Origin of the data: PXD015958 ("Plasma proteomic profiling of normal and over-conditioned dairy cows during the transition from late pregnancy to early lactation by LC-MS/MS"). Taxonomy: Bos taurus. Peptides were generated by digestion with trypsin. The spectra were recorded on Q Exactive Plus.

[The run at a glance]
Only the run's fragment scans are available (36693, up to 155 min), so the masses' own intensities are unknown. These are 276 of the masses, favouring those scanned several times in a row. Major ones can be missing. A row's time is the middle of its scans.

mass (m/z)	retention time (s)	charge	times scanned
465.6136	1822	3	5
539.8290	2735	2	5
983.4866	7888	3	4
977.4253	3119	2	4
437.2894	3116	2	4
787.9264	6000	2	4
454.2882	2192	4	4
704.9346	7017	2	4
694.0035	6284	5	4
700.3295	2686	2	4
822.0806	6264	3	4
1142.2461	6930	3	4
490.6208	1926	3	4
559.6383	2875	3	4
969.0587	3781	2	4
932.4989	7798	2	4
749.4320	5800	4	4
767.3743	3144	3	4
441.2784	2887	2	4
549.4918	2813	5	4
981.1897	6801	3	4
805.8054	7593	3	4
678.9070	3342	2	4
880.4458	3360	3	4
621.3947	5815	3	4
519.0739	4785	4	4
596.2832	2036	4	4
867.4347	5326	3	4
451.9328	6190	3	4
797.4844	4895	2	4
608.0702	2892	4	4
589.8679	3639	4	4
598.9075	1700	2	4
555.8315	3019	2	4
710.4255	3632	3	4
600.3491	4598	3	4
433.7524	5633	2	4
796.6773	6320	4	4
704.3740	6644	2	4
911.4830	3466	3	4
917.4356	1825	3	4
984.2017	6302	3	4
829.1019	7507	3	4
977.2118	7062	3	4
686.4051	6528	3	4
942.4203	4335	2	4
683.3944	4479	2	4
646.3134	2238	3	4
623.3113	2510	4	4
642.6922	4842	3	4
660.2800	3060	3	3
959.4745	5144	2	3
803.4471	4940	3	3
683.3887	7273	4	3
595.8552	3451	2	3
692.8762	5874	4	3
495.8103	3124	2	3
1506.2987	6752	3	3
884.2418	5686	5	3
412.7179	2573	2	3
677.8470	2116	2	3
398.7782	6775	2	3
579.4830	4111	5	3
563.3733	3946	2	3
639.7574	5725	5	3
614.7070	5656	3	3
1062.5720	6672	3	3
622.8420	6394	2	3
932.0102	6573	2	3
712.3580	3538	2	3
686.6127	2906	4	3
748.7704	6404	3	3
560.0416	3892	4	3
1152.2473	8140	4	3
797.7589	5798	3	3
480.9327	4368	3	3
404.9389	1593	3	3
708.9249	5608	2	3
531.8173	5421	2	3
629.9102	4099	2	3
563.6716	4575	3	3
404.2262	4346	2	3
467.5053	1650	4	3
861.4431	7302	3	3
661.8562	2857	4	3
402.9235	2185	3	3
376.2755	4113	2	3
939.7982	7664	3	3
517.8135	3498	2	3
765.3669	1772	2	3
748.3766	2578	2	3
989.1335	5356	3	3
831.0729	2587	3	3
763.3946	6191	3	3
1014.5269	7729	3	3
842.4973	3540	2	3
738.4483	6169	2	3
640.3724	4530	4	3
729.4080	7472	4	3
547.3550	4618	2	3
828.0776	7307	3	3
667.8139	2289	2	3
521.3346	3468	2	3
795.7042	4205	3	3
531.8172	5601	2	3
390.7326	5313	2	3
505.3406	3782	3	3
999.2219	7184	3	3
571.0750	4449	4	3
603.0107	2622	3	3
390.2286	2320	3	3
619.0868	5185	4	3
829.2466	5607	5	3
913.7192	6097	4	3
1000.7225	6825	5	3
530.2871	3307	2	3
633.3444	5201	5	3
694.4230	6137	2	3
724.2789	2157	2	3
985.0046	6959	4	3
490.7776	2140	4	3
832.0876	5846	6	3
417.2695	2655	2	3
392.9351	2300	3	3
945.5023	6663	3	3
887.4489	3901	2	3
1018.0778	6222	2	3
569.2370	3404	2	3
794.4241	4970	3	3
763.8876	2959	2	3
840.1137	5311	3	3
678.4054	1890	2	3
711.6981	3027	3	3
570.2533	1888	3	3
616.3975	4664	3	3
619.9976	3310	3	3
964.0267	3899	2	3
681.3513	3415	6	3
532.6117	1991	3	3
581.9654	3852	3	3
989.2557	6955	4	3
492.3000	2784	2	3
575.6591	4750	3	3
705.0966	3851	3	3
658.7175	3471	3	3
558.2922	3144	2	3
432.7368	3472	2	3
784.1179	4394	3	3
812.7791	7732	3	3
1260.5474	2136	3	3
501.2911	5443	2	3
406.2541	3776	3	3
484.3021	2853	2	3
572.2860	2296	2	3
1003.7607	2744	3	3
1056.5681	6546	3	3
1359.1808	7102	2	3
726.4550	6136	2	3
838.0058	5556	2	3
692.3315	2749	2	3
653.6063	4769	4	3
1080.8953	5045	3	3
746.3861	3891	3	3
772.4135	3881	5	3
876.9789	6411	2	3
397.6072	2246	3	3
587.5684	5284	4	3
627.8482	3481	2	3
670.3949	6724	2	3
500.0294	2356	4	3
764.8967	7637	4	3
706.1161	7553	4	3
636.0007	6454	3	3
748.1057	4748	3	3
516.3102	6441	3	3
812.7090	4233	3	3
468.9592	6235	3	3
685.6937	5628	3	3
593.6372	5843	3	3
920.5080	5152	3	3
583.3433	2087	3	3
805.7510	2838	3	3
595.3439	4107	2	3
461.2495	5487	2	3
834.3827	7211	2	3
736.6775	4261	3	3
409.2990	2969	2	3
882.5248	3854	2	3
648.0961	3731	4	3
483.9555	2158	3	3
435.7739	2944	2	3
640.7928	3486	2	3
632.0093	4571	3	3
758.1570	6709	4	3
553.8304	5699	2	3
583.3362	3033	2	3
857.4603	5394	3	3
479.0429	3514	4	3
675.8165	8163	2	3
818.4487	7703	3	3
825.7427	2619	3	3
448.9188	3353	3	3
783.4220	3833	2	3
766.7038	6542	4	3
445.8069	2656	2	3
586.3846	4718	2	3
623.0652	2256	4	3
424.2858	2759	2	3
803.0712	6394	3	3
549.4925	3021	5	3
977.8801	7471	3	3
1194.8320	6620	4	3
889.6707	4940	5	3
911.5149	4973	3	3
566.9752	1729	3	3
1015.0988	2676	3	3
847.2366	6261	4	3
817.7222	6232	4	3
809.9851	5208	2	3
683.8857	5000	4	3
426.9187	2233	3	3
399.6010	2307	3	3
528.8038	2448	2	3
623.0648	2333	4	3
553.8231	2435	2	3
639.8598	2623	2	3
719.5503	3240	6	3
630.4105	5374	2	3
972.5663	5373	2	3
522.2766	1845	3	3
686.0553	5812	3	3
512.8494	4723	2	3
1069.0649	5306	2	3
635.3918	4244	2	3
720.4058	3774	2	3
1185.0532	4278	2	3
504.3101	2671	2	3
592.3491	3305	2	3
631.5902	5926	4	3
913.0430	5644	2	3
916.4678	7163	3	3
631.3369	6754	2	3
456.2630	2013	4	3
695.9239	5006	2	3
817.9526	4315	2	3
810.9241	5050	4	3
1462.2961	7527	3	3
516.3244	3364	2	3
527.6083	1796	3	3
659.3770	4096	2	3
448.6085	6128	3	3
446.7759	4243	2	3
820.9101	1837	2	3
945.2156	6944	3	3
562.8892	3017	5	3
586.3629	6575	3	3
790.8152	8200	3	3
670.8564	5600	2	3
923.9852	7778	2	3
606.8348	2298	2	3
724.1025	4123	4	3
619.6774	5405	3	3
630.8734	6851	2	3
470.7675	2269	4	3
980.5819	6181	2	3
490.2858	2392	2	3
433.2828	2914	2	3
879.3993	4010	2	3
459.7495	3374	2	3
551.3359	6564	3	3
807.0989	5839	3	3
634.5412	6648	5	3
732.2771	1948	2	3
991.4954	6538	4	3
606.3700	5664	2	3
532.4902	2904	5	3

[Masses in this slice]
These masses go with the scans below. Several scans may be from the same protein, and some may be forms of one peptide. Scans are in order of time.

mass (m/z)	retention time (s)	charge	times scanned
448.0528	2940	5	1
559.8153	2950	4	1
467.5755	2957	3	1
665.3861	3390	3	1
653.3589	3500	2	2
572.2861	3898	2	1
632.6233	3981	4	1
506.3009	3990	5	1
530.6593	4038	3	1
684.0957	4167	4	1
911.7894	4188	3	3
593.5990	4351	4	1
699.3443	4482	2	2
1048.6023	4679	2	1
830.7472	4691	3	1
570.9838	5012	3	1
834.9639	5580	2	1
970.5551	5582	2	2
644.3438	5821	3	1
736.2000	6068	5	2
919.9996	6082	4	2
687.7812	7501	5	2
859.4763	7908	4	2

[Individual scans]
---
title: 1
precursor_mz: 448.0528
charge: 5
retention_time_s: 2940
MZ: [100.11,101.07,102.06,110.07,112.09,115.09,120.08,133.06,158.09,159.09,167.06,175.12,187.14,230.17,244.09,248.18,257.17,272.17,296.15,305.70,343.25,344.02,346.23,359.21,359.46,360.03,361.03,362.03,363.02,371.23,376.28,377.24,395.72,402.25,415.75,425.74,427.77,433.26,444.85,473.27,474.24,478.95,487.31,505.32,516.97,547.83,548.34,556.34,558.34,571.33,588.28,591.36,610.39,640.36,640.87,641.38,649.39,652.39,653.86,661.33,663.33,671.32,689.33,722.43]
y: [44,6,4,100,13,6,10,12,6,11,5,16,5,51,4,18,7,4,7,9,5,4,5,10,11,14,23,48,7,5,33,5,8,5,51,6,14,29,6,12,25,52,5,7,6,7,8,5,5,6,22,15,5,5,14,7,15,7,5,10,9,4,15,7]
Assignment: [TMT6plex]-EDNTIHWTRPQK[TMT6plex]PR
Assignment confidence: almost certain, 99%
From: Alpha-2-macroglobulin (A2M, Q7SIH1)
Ions assigned:
imm(Q)	101.07
imm(E)	102.06
imm(H)	110.07
imm(R-NH3)	112.09
y1-NH3	158.09
imm(W)	159.09
y1	175.12
tag ion	230.17
y2	272.17
b1	359.21
y7³⁺	371.23
y5²⁺	427.77
y8³⁺	433.26
b2	474.24
y9³⁺	478.95
y7-NH3²⁺	547.83
y7-NH3²⁺ iso1	548.34
y7²⁺	556.34
b3	588.28
y8-NH3²⁺	640.87
y8²⁺	649.39
a4	661.33
b4-H2O	671.32
b4	689.33

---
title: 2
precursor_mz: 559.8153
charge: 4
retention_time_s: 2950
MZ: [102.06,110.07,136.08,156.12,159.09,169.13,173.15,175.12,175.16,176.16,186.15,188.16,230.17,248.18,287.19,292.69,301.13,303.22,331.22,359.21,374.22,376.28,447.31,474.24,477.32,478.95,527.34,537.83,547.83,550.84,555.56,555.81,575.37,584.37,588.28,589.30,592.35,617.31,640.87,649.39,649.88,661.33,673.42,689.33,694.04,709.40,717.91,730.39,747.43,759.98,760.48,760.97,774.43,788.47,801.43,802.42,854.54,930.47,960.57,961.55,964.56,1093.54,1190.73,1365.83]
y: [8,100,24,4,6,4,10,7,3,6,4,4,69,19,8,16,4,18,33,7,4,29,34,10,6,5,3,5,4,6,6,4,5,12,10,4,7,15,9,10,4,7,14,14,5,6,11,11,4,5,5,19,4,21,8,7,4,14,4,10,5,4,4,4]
Same neutral mass as scan 1, in a different charge state and at about the same time. Recurring here: that scan's b1, b2, b3, b4, y1, y8²⁺ and y9³⁺.
Assignment: [TMT6plex]-EDNTIHWTRPQK[TMT6plex]PR
Assignment confidence: almost certain, 99%
From: Alpha-2-macroglobulin (A2M, Q7SIH1)
Ions assigned:
imm(E)	102.06
imm(H)	110.07
imm(W)	159.09
y1	175.12
tag ion	230.17
a1	331.22
b1	359.21
b2	474.24
y9³⁺	478.95
y7-NH3²⁺	547.83
p-NH3⁴⁺	555.56
p-NH3⁴⁺ iso1	555.81
b3	588.28
y8-NH3²⁺	640.87
y8²⁺	649.39
a4	661.33
b4	689.33
y9-NH3²⁺	709.40
y9²⁺	717.91
b5	802.42
y5	854.54
Probable co-eluting peptide: [TMT6plex]-EGGGSLAEYHAK[TMT6plex], 3+, precursor 559.64. Ions: y1 376.28, y2 447.31, y3 584.37, b5 617.31, b6 730.39, y4 747.43, b7 801.43, b8 930.47, b9 1093.54

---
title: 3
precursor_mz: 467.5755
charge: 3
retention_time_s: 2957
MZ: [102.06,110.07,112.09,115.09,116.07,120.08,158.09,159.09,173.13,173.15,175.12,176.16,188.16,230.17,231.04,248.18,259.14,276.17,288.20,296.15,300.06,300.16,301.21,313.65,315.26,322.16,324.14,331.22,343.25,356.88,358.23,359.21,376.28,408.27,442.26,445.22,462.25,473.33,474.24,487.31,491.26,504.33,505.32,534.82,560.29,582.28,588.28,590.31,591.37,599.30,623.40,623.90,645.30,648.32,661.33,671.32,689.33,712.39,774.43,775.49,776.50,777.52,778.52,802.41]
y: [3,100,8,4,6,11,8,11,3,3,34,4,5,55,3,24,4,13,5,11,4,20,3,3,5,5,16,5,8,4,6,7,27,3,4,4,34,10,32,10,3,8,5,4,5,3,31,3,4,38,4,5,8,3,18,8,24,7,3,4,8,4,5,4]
Compared with scan 1, this peptide measures about 835.52 Da lighter. Shared peaks include that scan's b1, b2, b3, b4 and y1.
Assignment: [TMT6plex]-EDNTIHWTR
Assignment confidence: almost certain, 99%
From: Alpha-2-macroglobulin (A2M, Q7SIH1)
Ions assigned:
imm(E)	102.06
imm(H)	110.07
imm(R-NH3)	112.09
y1-NH3	158.09
imm(W)	159.09
y1	175.12
tag ion	230.17
y2-NH3	259.14
y2	276.17
internal HW-CO	296.15
y4²⁺	300.16
internal HW	324.14
a1	331.22
b1	359.21
y3-NH3	445.22
y3	462.25
b2	474.24
a3	560.29
y4-NH3	582.28
b3	588.28
y4	599.30
a4	661.33
b4-H2O	671.32
b4	689.33
y5	712.39
b5	802.41

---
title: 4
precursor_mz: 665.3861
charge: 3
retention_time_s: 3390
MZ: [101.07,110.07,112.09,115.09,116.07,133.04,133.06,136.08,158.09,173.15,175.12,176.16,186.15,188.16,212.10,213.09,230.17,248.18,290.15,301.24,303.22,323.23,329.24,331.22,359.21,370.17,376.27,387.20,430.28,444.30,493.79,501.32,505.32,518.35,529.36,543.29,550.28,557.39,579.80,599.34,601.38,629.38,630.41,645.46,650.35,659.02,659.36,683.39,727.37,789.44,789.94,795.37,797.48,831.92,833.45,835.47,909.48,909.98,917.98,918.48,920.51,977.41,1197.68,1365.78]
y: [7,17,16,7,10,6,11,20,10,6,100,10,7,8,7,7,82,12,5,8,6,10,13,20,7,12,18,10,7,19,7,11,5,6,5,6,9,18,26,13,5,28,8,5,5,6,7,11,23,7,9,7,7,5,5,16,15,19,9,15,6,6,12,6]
Assignment: [TMT6plex]-VTAQPAPNPEDLK[TMT6plex]R
Assignment confidence: almost certain, 99%
From: Alpha-2-macroglobulin (A2M, Q7SIH1)
Ions assigned:
imm(Q)	101.07
imm(R-NH3)	112.09
y1-NH3	158.09
y1	175.12
tag ion	230.17
a1	301.24
y3²⁺	323.23
b1	329.24
b2	430.28
y6²⁺	493.79
b3	501.32
y8²⁺	599.34
a4	601.38
b4	629.38
y3	645.46
y10²⁺	683.39
b6	797.48
y8	1197.68
y10	1365.78

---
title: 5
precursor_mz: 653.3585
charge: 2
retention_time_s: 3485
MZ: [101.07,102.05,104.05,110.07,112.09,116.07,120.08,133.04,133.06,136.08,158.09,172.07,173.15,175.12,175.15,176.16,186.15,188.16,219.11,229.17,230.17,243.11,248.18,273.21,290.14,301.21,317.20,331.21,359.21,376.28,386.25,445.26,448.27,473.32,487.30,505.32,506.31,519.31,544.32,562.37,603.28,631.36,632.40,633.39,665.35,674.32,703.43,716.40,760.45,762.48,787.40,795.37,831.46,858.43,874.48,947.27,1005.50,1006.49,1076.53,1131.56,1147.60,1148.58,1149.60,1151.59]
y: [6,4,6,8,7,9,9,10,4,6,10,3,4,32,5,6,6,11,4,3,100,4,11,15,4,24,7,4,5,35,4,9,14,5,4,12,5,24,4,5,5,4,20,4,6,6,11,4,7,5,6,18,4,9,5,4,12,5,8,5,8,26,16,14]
Assignment: [TMT6plex]-AFALAGNQER
Assignment confidence: almost certain, 99%
From: Alpha-2-macroglobulin (A2M, Q7SIH1)
Ions assigned:
imm(Q)	101.07
imm(E)	102.05
imm(R-NH3)	112.09
imm(F)	120.08
y1-NH3	158.09
y1	175.12
tag ion	230.17
internal AGN	243.11
a1	273.21
b1	301.21
b2	448.27
b3	519.31
y5	603.28
b4	632.40
y6	674.32
b5	703.43
b6	760.45
y7	787.40
y8	858.43
y9	1005.50

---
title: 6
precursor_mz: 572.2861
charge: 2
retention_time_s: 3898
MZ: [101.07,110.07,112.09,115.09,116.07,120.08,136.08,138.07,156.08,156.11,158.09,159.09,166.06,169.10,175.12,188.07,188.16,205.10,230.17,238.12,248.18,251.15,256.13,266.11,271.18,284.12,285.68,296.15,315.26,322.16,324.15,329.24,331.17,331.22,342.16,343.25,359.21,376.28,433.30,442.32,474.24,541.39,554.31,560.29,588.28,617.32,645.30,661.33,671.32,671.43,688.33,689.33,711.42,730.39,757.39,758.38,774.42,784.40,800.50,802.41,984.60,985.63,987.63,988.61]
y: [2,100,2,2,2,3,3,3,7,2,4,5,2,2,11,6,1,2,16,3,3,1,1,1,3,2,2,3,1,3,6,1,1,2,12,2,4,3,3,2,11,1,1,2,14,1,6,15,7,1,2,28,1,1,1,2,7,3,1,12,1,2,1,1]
Relative to scan 3, the neutral mass is about 257.15 Da lighter. The peaks in common include that scan's b1, b2, b3, b4 and b5. Shifted by that mass: scan 3's y3 to 205.10 (y1 here), y4 to 342.16 (y2 here).
Assignment: [TMT6plex]-EDNTIHW
Assignment confidence: almost certain, 98%
From: Alpha-2-macroglobulin (A2M, Q7SIH1)
Ions assigned:
imm(H)	110.07
imm(W)	159.09
y1	205.10
tag ion	230.17
internal IH	251.15
y2-H2O	324.15
a1	331.22
y2	342.16
b1	359.21
b2	474.24
a3	560.29
b3	588.28
a4	661.33
b4-H2O	671.32
b4	689.33
a5	774.42
b5-H2O	784.40
b5	802.41

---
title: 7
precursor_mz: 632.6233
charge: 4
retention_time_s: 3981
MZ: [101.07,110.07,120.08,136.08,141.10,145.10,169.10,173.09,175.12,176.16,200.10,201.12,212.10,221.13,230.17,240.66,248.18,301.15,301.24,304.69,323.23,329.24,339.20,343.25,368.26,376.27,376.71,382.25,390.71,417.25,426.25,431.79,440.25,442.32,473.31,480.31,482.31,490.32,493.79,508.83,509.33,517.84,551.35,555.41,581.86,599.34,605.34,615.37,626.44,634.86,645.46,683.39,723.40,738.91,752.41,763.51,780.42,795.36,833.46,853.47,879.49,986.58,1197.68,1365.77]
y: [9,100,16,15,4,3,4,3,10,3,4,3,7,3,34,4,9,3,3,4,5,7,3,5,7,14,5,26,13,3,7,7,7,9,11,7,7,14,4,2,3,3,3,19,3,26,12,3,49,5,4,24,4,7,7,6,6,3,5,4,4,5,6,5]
Compared with scan 4, this peptide measures about 533.33 Da heavier. Recurring here: scan 4's y1, y3, y3²⁺, y6²⁺, y8, y8²⁺, y10 and y10²⁺.
Assignment: [TMT6plex]-VILAHVTAQPAPNPEDLK[TMT6plex]R
Assignment confidence: almost certain, 99%
From: Alpha-2-macroglobulin (A2M, Q7SIH1)
Ions assigned:
imm(Q)	101.07
imm(H)	110.07
internal PA-CO	141.10
internal TA-CO	145.10
internal PA	169.10
internal TA	173.09
y1	175.12
internal AQ	200.10
internal VT	201.12
internal PN	212.10
tag ion	230.17
internal TAQ	301.15
a1	301.24
y3²⁺	323.23
b1	329.24
b5²⁺	382.25
b6²⁺	431.79
b2	442.32
b7-H2O²⁺	473.31
b7²⁺	482.31
y6²⁺	493.79
b8-H2O²⁺	508.83
b8-H2O²⁺ iso1	509.33
b8²⁺	517.84
b3	555.41
b9²⁺	581.86
y8²⁺	599.34
b4	626.44
y9²⁺	634.86
y3	645.46
y10²⁺	683.39
y11-NH3²⁺	738.91
b5	763.51
y13²⁺	833.46
y6	986.58
y8	1197.68
y10	1365.77

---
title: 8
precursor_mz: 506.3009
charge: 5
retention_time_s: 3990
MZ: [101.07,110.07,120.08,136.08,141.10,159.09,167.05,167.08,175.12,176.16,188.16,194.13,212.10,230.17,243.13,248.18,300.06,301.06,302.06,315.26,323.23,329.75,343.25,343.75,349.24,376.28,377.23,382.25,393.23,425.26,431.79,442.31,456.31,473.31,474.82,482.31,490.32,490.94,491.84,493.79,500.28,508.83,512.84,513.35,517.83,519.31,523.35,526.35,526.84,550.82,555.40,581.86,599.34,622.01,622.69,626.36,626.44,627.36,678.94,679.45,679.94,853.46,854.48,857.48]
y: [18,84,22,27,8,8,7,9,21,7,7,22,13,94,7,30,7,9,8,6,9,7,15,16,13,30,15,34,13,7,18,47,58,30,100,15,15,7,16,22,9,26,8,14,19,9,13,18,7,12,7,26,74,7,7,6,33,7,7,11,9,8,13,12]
Same neutral mass as scan 7, in a different charge state and at about the same time. Recurring here: scan 7's b6²⁺, b7²⁺, b8²⁺, b9²⁺, y1, y3²⁺, y6²⁺ and y8²⁺.
Assignment: [TMT6plex]-VILAHVTAQPAPNPEDLK[TMT6plex]R
Assignment confidence: almost certain, 98%
From: Alpha-2-macroglobulin (A2M, Q7SIH1)
Ions assigned:
imm(Q)	101.07
imm(H)	110.07
y1	175.12
tag ion	230.17
y3²⁺	323.23
b5²⁺	382.25
b6²⁺	431.79
b7-H2O²⁺	473.31
b7²⁺	482.31
y6²⁺	493.79
b8-H2O²⁺	508.83
b8²⁺	517.83
y7²⁺	550.82
b3	555.40
b9²⁺	581.86
y8²⁺	599.34
b4	626.44

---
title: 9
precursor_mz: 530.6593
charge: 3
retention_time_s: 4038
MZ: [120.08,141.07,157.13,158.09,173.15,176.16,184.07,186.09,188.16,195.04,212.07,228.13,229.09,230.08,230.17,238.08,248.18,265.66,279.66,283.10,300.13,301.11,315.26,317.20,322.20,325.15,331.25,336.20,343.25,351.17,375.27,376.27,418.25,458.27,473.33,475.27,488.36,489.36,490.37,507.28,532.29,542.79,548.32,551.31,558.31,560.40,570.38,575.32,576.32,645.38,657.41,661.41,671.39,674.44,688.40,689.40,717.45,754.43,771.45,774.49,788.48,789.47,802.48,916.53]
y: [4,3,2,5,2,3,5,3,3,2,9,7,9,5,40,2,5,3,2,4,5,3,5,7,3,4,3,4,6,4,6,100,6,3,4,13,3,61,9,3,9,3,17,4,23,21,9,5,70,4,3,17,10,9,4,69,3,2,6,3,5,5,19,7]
Assignment: [TMT6plex]-STGTLLNNAIK[TMT6plex]
Assignment confidence: almost certain, 99%
From: Alpha-2-macroglobulin (A2M, Q7SIH1)
Ions assigned:
internal NA-CO	158.09
internal NA	186.09
internal LN	228.13
internal NN	229.09
tag ion	230.17
internal NNA	300.13
b1	317.20
y1	376.27
b2	418.25
b3	475.27
y2	489.36
a4	548.32
b4-H2O	558.31
y3	560.40
b4	576.32
y4-NH3	657.41
a5	661.41
b5-H2O	671.39
y4	674.44
b5	689.40
y5-NH3	771.45
a6	774.49
y5	788.48
b6	802.48
b7	916.53

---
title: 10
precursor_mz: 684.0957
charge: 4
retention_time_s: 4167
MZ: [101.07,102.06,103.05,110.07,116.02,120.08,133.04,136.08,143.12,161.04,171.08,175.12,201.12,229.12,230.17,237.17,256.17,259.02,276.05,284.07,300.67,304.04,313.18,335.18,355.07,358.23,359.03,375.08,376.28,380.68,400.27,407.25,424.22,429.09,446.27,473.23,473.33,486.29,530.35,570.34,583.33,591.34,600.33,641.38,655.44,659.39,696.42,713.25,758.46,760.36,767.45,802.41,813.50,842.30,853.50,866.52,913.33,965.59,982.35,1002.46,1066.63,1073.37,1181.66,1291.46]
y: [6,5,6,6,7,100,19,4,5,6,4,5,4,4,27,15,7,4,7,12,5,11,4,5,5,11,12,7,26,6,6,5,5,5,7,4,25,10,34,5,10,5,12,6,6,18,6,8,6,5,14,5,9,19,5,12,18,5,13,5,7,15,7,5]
Assignment: [TMT6plex]-QQNC[Carbamidomethyl]QGGFSSTQDTVVALHALSR
Assignment confidence: almost certain, 99%
From: Alpha-2-macroglobulin (A2M, Q7SIH1)
Ions assigned:
imm(Q)	101.07
imm(H)	110.07
imm(F)	120.08
imm(C(cam))	133.04
y1	175.12
tag ion	230.17
b1	358.23
y4	446.27
b2	486.29
y5	583.33
y11²⁺	591.34
b3	600.33
y6	696.42
b4	760.36
y7	767.45
y8	866.52
y9	965.59
b7	1002.46
y10	1066.63
y11	1181.66

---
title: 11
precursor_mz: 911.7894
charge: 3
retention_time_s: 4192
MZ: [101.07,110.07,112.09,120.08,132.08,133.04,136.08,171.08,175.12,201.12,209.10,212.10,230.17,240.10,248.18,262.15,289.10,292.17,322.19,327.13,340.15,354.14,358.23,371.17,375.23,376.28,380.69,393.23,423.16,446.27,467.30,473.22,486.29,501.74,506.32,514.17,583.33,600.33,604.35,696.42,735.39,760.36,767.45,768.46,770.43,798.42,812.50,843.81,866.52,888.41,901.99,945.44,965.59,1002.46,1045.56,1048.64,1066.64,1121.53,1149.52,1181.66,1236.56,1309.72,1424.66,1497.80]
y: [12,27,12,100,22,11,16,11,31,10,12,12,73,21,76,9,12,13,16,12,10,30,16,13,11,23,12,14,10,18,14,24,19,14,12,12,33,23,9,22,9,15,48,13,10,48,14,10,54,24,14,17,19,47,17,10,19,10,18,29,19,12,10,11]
The same neutral mass as scan 10, at another charge and at about the same time. Recurring here: that scan's y4, y5, y6, y7, y8, y9, y10 and y11.
Assignment: [TMT6plex]-QQNC[Carbamidomethyl]QGGFSSTQDTVVALHALSR
Assignment confidence: almost certain, 99%
From: Alpha-2-macroglobulin (A2M, Q7SIH1)
Ions assigned:
imm(Q)	101.07
imm(H)	110.07
imm(R-NH3)	112.09
imm(F)	120.08
imm(C(cam))	133.04
y1	175.12
internal TV	201.12
internal HA	209.10
tag ion	230.17
y2	262.15
internal C[Carbamidomethyl]Q	289.10
y5²⁺	292.17
internal ALH	322.19
b1	358.23
y3	375.23
y4	446.27
b2	486.29
y5	583.33
b3	600.33
y6	696.42
b4	760.36
y7	767.45
y8	866.52
b5	888.41
b6	945.44
y9	965.59
b7	1002.46
y10	1066.64
a8	1121.53
b8	1149.52
y11	1181.66
b9	1236.56
y12	1309.72
y14	1497.80

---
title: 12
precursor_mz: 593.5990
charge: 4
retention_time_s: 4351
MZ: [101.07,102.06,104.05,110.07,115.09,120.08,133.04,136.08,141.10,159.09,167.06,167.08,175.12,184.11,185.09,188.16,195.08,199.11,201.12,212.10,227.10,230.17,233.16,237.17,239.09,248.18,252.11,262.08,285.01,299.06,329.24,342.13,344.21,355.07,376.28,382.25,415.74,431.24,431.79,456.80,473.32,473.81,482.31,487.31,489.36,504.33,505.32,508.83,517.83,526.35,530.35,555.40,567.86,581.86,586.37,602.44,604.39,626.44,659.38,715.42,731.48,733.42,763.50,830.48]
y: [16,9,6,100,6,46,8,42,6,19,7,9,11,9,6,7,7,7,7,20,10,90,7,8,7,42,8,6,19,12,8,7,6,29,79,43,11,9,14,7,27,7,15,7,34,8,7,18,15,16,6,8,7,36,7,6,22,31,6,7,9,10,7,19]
Compared with scan 7, this peptide measures about 156.10 Da lighter. Shared peaks include that scan's b3, b4, b5, b5²⁺, b6²⁺, b7²⁺, b8²⁺ and b9²⁺. Moved by the same mass, divided by the ion's charge: that scan's y3 to 489.36 (y2 here), y6 to 830.48 (y5 here), y6²⁺ to 415.74 (y5²⁺ here).
Assignment: [TMT6plex]-VILAHVTAQPAPNPEDLK[TMT6plex]
Assignment confidence: almost certain, 99%
From: Alpha-2-macroglobulin (A2M, Q7SIH1)
Ions assigned:
imm(Q)	101.07
imm(E)	102.06
imm(H)	110.07
internal PN-CO	184.11
internal PE-CO	199.11
internal VT	201.12
internal PN	212.10
internal PE	227.10
tag ion	230.17
b1	329.24
internal PED	342.13
y1	376.28
b5²⁺	382.25
y5²⁺	415.74
b6²⁺	431.79
b7²⁺	482.31
y2	489.36
b8-H2O²⁺	508.83
b8²⁺	517.83
b3	555.40
b9²⁺	581.86
y3-H2O	586.37
y3	604.39
b4	626.44
y4-H2O	715.42
y4	733.42
b5	763.50
y5	830.48

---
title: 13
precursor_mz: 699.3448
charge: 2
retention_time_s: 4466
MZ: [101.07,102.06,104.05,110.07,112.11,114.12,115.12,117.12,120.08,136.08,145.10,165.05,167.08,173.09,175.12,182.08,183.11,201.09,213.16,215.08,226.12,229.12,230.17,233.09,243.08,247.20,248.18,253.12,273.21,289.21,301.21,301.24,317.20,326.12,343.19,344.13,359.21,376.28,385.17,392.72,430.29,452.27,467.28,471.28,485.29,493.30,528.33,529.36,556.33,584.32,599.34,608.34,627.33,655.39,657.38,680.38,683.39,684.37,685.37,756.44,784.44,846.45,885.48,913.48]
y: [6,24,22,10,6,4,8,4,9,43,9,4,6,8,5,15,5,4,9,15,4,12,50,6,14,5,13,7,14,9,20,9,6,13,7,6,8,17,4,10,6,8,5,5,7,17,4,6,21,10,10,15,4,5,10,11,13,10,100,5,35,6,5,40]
Assignment: [TMT6plex]-APSAEVEMTAY
Assignment confidence: almost certain, 99%
From: Alpha-2-macroglobulin (A2M, Q7SIH1)
Ions assigned:
imm(E)	102.06
imm(M)	104.05
imm(Y)	136.08
internal TA-CO	145.10
internal TA	173.09
y1	182.08
internal AE	201.09
internal MT-H2O	215.08
internal EV	229.12
tag ion	230.17
internal MT	233.09
y2	253.12
a1	273.21
b1	301.21
internal PSAE	385.17
b3-H2O	467.28
b3	485.29
a4	528.33
b4	556.33
a5	657.38
b5	685.37
a6	756.44
b6	784.44
a7	885.48
b7	913.48

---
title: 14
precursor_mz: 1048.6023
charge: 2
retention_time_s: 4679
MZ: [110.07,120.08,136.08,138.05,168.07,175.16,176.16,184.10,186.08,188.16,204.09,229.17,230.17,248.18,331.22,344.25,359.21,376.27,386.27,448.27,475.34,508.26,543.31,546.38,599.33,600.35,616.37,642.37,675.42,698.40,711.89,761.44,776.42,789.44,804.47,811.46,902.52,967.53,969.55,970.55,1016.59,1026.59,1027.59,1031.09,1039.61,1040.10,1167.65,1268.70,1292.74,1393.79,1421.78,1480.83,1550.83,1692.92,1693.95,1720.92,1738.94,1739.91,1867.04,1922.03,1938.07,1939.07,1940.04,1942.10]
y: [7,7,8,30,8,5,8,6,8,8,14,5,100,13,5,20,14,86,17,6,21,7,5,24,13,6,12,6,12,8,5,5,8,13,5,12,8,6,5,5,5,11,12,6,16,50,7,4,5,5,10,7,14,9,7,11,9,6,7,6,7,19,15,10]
Assignment: [TMT6plex]-RTEVLTSLYEEAVK[TMT6plex]
Assignment confidence: almost certain, 99%
From: Alpha-2-macroglobulin (A2M, Q7SIH1)
Ions assigned:
imm(Y)	136.08
tag ion	230.17
y1	376.27
b1	386.27
y2	475.34
y3	546.38
b3-NH3	599.33
b3	616.37
y4	675.42
b4-NH3	698.40
y5	804.47
y6	967.53
b7	1016.59
p-H2O²⁺	1039.61
p-NH3²⁺	1040.10
y8	1167.65
y9	1268.70
b9	1292.74
a10	1393.79
b10	1421.78
y11	1480.83
b11	1550.83
y13-H2O	1692.92
b13	1720.92

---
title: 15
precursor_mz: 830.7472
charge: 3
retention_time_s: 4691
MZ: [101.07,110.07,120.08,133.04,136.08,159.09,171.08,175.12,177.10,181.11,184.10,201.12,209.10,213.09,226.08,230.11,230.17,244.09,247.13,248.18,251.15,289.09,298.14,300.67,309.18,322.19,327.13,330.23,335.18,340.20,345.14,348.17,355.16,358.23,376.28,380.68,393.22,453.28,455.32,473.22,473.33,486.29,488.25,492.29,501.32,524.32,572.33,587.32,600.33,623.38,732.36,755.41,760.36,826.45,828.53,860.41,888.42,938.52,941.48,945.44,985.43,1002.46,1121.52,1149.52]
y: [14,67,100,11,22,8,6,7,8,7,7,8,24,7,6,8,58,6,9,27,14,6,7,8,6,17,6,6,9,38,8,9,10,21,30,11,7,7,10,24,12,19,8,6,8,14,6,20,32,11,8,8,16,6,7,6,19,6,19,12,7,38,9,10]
Against scan 11, the neutral mass is about 243.13 Da lighter. Shared peaks include scan 11's b1, b2, b3, b4, b5, b6, b7 and b8. Moved by the same mass: scan 11's y5 to 340.20 (y3 here), y6 to 453.28 (y4 here), y7 to 524.32 (y5 here), y8 to 623.38 (y6 here), y11 to 938.52 (y9 here).
Assignment: [TMT6plex]-QQNC[Carbamidomethyl]QGGFSSTQDTVVALHAL
Assignment confidence: almost certain, 99%
From: Alpha-2-macroglobulin (A2M, Q7SIH1)
Ions assigned:
imm(Q)	101.07
imm(H)	110.07
imm(F)	120.08
imm(C(cam))	133.04
internal HA-CO	181.11
internal TV	201.12
internal HA	209.10
internal TQ	230.11
tag ion	230.17
internal QD	244.09
internal LH	251.15
internal C[Carbamidomethyl]Q	289.09
y3-H2O	322.19
internal TQD-H2O	327.13
a1	330.23
y3	340.20
internal TQD	345.14
b1	358.23
internal ALHA	393.22
y4	453.28
b2	486.29
y5	524.32
a3	572.33
b3	600.33
y6	623.38
a4	732.36
b4	760.36
b5	888.42
y9	938.52
b6	945.44
b7-NH3	985.43
b7	1002.46
b8	1149.52

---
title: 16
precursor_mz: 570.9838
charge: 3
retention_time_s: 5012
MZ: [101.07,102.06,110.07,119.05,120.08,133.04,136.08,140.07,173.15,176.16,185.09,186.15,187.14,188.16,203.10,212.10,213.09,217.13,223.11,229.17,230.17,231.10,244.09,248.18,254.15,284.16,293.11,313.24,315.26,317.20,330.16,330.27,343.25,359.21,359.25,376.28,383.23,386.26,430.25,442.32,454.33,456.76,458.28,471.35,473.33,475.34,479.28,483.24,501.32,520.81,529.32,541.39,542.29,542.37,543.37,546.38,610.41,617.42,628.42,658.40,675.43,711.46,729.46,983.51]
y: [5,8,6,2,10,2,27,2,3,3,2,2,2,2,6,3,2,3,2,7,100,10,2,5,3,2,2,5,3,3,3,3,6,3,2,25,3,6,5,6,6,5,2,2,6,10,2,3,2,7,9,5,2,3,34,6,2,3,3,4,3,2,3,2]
Against scan 14, the neutral mass is about 385.26 Da lighter. The peaks in common include that scan's y1, y2, y3 and y4.
Assignment: TEVLTSLYEEAVK[TMT6plex]
Assignment confidence: almost certain, 99%
From: Alpha-2-macroglobulin (A2M, Q7SIH1)
Ions assigned:
imm(E)	102.06
imm(Y)	136.08
a2	203.10
b2-H2O	213.09
tag ion	230.17
b2	231.10
b3	330.16
y1-NH3	359.25
y1	376.28
y2	475.34
y3	546.38
y4-NH3	658.40
y4	675.43

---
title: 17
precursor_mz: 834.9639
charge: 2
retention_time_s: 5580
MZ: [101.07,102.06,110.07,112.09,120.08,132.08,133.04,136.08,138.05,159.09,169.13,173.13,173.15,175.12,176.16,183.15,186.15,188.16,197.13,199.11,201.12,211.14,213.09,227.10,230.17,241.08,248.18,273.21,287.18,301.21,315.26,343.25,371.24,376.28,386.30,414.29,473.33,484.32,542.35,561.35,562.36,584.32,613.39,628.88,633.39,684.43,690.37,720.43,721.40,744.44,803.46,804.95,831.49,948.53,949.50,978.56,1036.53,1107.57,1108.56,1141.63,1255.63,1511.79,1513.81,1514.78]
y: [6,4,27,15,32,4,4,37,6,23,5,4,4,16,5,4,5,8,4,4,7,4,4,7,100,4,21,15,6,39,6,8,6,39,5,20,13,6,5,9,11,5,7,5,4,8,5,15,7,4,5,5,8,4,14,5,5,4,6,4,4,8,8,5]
Assignment: [TMT6plex]-ALFC[Carbamidomethyl]LDSAWK[TMT6plex]
Assignment confidence: almost certain, 99%
From: Alpha-2-macroglobulin (A2M, Q7SIH1)
Ions assigned:
imm(F)	120.08
imm(C(cam))	133.04
imm(W)	159.09
tag ion	230.17
a1	273.21
b1	301.21
y1	376.28
a2	386.30
b2	414.29
b3	561.35
y2	562.36
y3	633.39
y4	720.43
b4	721.40
y6	948.53
b6	949.50
b7	1036.53
b8	1107.57
y7	1108.56
y8	1255.63

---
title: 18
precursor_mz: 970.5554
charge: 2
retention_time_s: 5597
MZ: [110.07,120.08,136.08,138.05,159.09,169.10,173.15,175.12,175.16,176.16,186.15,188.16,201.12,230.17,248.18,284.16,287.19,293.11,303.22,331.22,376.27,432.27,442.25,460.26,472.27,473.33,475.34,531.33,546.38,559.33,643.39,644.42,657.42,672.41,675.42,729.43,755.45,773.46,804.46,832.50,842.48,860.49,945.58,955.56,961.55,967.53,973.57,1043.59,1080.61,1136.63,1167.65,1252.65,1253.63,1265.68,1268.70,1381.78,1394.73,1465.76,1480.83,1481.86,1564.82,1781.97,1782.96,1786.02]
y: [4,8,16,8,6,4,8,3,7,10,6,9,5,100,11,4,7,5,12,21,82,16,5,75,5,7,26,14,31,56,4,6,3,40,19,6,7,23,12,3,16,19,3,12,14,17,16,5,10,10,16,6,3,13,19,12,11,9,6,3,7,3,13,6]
Compared with scan 16, this peptide measures about 229.17 Da heavier. Shared peaks include scan 16's y1, y2, y3 and y4. Moved by the same mass: that scan's b2 to 460.26, b3 to 559.33.
Assignment: [TMT6plex]-TEVLTSLYEEAVK[TMT6plex]
Assignment confidence: almost certain, 99%
From: Alpha-2-macroglobulin (A2M, Q7SIH1)
Ions assigned:
imm(Y)	136.08
internal SL	201.12
tag ion	230.17
internal YE	293.11
a1	303.22
b1	331.22
y1	376.27
a2	432.27
b2-H2O	442.25
b2	460.26
y2	475.34
a3	531.33
y3	546.38
b3	559.33
a4	644.42
y4-H2O	657.42
b4	672.41
y4	675.42
b5-H2O	755.45
b5	773.46
y5	804.46
a6	832.50
b6-H2O	842.48
b6	860.49
a7	945.58
b7-H2O	955.56
p-H2O²⁺	961.55
y6	967.53
b7	973.57
y7	1080.61
b8	1136.63
y8	1167.65
b9	1265.68
y9	1268.70
y10	1381.78
b10	1394.73
b11	1465.76
b12	1564.82

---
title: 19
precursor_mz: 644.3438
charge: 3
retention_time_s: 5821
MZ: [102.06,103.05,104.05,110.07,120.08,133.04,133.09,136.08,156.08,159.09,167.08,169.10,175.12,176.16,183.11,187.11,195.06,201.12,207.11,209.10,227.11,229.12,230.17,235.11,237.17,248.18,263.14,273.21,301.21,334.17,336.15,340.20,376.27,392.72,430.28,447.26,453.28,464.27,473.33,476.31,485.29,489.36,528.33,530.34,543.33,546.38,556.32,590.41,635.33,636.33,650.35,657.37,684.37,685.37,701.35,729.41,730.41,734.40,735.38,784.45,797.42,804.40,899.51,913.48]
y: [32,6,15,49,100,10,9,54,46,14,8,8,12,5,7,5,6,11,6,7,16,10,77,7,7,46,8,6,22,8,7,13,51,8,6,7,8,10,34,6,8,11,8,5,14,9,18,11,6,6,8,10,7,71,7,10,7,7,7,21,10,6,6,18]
Against scan 13, the neutral mass is about 533.33 Da heavier. Shared peaks include that scan's b1, b3, b4, b5, b6 and b7.
Assignment: [TMT6plex]-APSAEVEMTAYVILAH
Assignment confidence: almost certain, 99%
From: Alpha-2-macroglobulin (A2M, Q7SIH1)
Ions assigned:
imm(E)	102.06
imm(M)	104.05
imm(H)	110.07
imm(Y)	136.08
y1	156.08
y2-H2O	209.10
y2	227.11
tag ion	230.17
a1	273.21
b1	301.21
internal AYV	334.17
internal TAY	336.15
y3	340.20
y4	453.28
b3	485.29
b4	556.32
b5	685.37
b6	784.45
b7	913.48

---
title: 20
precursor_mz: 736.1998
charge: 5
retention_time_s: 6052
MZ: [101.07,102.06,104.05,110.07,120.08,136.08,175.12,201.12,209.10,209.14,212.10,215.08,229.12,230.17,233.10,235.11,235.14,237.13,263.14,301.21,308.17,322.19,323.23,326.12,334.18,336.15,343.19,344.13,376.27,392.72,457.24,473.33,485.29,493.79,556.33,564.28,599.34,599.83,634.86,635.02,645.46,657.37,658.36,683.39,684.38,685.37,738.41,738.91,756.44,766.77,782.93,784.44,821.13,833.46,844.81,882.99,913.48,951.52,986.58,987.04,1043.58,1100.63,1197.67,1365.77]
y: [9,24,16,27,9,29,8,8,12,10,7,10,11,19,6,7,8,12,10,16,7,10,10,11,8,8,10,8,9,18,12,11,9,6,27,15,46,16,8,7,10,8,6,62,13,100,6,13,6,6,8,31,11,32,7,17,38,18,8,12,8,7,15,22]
Against scan 8, the neutral mass is about 1149.49 Da heavier. The peaks in common include that scan's y1, y3²⁺, y6²⁺ and y8²⁺.
Assignment: [TMT6plex]-APSAEVEMTAYVILAHVTAQPAPNPEDLK[TMT6plex]R
Assignment confidence: almost certain, 99%
From: Alpha-2-macroglobulin (A2M, Q7SIH1)
Ions assigned:
imm(Q)	101.07
imm(E)	102.06
imm(M)	104.05
imm(H)	110.07
imm(Y)	136.08
y1	175.12
internal VT	201.12
internal AH	209.10
internal HV-CO	209.14
internal PN	212.10
internal MT-H2O	215.08
internal EV	229.12
tag ion	230.17
internal MT	233.10
internal AY	235.11
internal YV-CO	235.14
internal HV	237.13
internal YV	263.14
b1	301.21
internal AHV	308.17
internal LAH	322.19
y3²⁺	323.23
internal AYV	334.18
internal TAY	336.15
b3	485.29
y6²⁺	493.79
b4	556.33
y8²⁺	599.34
y9²⁺	634.86
y3	645.46
a5	657.37
y16³⁺	658.36
y10²⁺	683.39
b5	685.37
y11-H2O²⁺	738.41
y11-NH3²⁺	738.91
a6	756.44
y19³⁺	766.77
y12²⁺	782.93
b6	784.44
y20³⁺	821.13
y13²⁺	833.46
y21³⁺	844.81
y14²⁺	882.99
b7	913.48
y15²⁺	951.52
y6	986.58
y16²⁺	987.04
y17²⁺	1043.58
y7	1100.63
y8	1197.67
y10	1365.77

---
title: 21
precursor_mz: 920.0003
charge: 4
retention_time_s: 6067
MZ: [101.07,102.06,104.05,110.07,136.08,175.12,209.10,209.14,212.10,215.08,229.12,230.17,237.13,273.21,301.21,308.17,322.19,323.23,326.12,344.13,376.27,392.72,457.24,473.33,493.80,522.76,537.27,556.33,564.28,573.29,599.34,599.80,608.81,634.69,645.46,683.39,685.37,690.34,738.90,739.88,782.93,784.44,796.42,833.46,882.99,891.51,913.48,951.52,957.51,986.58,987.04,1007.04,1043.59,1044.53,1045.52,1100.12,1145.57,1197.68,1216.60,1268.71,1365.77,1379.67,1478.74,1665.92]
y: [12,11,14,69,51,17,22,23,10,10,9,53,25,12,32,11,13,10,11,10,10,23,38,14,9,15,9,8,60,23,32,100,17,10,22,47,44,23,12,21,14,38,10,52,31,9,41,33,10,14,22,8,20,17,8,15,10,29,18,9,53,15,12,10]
Same neutral mass as scan 20, in a different charge state and at about the same time. Shared peaks include scan 20's y10, y10²⁺, y12²⁺, y13²⁺, y14²⁺, y15²⁺, y16²⁺ and y17²⁺.
Assignment: [TMT6plex]-APSAEVEMTAYVILAHVTAQPAPNPEDLK[TMT6plex]R
Assignment confidence: almost certain, 99%
From: Alpha-2-macroglobulin (A2M, Q7SIH1)
Ions assigned:
imm(Q)	101.07
imm(E)	102.06
imm(M)	104.05
imm(H)	110.07
imm(Y)	136.08
y1	175.12
internal AH	209.10
internal HV-CO	209.14
internal PN	212.10
internal EV	229.12
tag ion	230.17
internal HV	237.13
a1	273.21
b1	301.21
internal AHV	308.17
internal LAH	322.19
y3²⁺	323.23
y6²⁺	493.80
b4	556.33
y8²⁺	599.34
y15³⁺	634.69
y3	645.46
y10²⁺	683.39
b5	685.37
y11-NH3²⁺	738.90
y12²⁺	782.93
b6	784.44
y13²⁺	833.46
y14²⁺	882.99
b7	913.48
y15²⁺	951.52
y6	986.58
y16²⁺	987.04
y17²⁺	1043.59
y18²⁺	1100.12
b9	1145.57
y8	1197.68
b10	1216.60
y9	1268.71
y10	1365.77
b11	1379.67
b12	1478.74
y13	1665.92

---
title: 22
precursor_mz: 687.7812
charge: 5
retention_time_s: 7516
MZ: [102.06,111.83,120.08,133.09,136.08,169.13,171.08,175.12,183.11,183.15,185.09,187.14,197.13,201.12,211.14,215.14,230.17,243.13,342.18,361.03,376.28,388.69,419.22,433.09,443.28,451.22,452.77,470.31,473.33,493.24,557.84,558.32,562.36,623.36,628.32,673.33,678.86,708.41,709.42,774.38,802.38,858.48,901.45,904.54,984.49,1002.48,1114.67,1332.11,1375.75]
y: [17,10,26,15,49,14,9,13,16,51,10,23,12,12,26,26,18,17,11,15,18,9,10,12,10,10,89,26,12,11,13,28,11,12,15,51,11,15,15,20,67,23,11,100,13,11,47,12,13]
Assignment: [TMT6plex]-GGVDDEVTLSAYITIALLEMPLPVTHPVVR
Assignment confidence: highly likely, 90%
From: Alpha-2-macroglobulin (A2M, Q7SIH1)
Ions assigned:
imm(E)	102.06
imm(Y)	136.08
internal PV-CO	169.13
y1	175.12
internal VT-H2O	183.11
internal PL-CO	183.15
internal TL-CO	187.14
internal PV	197.13
internal VT	201.12
internal PL	211.14
internal TL	215.14
tag ion	230.17
internal LE	243.13
internal MPL	342.18
b3	443.28
y8²⁺	452.77
y4	470.31
y10²⁺	557.84
y11²⁺	623.36
b5	673.33
y6	708.41
a6	774.38
b6	802.38
b7	901.45
y8	904.54
b8-H2O	984.49
b8	1002.48
y10	1114.67

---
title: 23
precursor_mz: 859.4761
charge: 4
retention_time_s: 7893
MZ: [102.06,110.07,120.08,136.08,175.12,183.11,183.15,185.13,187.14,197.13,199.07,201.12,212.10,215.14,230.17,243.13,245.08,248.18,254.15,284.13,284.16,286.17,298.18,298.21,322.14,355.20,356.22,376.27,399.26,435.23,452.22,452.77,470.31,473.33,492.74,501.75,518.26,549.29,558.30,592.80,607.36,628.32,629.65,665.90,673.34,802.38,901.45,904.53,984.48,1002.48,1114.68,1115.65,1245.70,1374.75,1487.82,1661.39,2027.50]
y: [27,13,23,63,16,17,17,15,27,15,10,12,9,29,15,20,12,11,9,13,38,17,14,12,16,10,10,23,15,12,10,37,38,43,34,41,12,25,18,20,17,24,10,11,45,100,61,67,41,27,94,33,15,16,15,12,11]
The same neutral mass as scan 22, at another charge, but 6 min later. Shared peaks include that scan's b6, b7, b8, y1, y4, y8, y8²⁺ and y10.
Assignment: [TMT6plex]-GGVDDEVTLSAYITIALLEMPLPVTHPVVR
Assignment confidence: highly likely, 90%
From: Alpha-2-macroglobulin (A2M, Q7SIH1)
Ions assigned:
imm(E)	102.06
imm(H)	110.07
imm(Y)	136.08
y1	175.12
internal VT-H2O	183.11
internal IA	185.13
internal TL-CO	187.14
internal PV	197.13
internal VT	201.12
internal TL	215.14
tag ion	230.17
internal LE	243.13
internal DE	245.08
internal TIA	286.17
internal IAL	298.21
internal SAY	322.14
internal LLE	356.22
internal ITIA	399.26
internal PVTH	435.23
y8²⁺	452.77
y4	470.31
b4	558.30
y5	607.36
b5	673.34
b6	802.38
b7	901.45
y8	904.53
b8-H2O	984.48
b8	1002.48
y10	1114.68
y11	1245.70
y12	1374.75
y13	1487.82

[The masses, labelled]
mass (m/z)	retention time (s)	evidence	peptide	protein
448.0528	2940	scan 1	[TMT6plex]-EDNTIHWTRPQK[TMT6plex]PR	A2M
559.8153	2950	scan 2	[TMT6plex]-EDNTIHWTRPQK[TMT6plex]PR	A2M
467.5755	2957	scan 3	[TMT6plex]-EDNTIHWTR	A2M
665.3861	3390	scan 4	[TMT6plex]-VTAQPAPNPEDLK[TMT6plex]R	A2M
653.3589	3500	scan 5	[TMT6plex]-AFALAGNQER	A2M
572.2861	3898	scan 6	[TMT6plex]-EDNTIHW	A2M
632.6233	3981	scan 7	[TMT6plex]-VILAHVTAQPAPNPEDLK[TMT6plex]R	A2M
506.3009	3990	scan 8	[TMT6plex]-VILAHVTAQPAPNPEDLK[TMT6plex]R	A2M
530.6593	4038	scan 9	[TMT6plex]-STGTLLNNAIK[TMT6plex]	A2M
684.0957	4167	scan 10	[TMT6plex]-QQNC[Carbamidomethyl]QGGFSSTQDTVVALHALSR	A2M
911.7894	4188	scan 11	[TMT6plex]-QQNC[Carbamidomethyl]QGGFSSTQDTVVALHALSR	A2M
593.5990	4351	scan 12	[TMT6plex]-VILAHVTAQPAPNPEDLK[TMT6plex]	A2M
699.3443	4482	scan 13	[TMT6plex]-APSAEVEMTAY	A2M
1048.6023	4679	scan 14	[TMT6plex]-RTEVLTSLYEEAVK[TMT6plex]	A2M
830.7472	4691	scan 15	[TMT6plex]-QQNC[Carbamidomethyl]QGGFSSTQDTVVALHAL	A2M
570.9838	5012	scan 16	TEVLTSLYEEAVK[TMT6plex]	A2M
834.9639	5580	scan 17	[TMT6plex]-ALFC[Carbamidomethyl]LDSAWK[TMT6plex]	A2M
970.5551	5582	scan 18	[TMT6plex]-TEVLTSLYEEAVK[TMT6plex]	A2M
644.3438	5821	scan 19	[TMT6plex]-APSAEVEMTAYVILAH	A2M
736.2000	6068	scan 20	[TMT6plex]-APSAEVEMTAYVILAHVTAQPAPNPEDLK[TMT6plex]R	A2M
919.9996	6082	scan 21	[TMT6plex]-APSAEVEMTAYVILAHVTAQPAPNPEDLK[TMT6plex]R	A2M
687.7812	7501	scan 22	[TMT6plex]-GGVDDEVTLSAYITIALLEMPLPVTHPVVR	A2M
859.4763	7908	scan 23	[TMT6plex]-GGVDDEVTLSAYITIALLEMPLPVTHPVVR	A2M

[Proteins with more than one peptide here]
- Scans 1, 2, 3, 4, 5, 6, 7, 8, 9, 10, 11, 12, 13, 14, 15, 16, 17, 18, 19, 20, 21, 22 and 23: 17 peptides of Alpha-2-macroglobulin (A2M, Q7SIH1). These scans cover residues 1119-1159, 1161-1170, 1190-1227, 1238-1267 and 1278-1300 of its 1510 residues.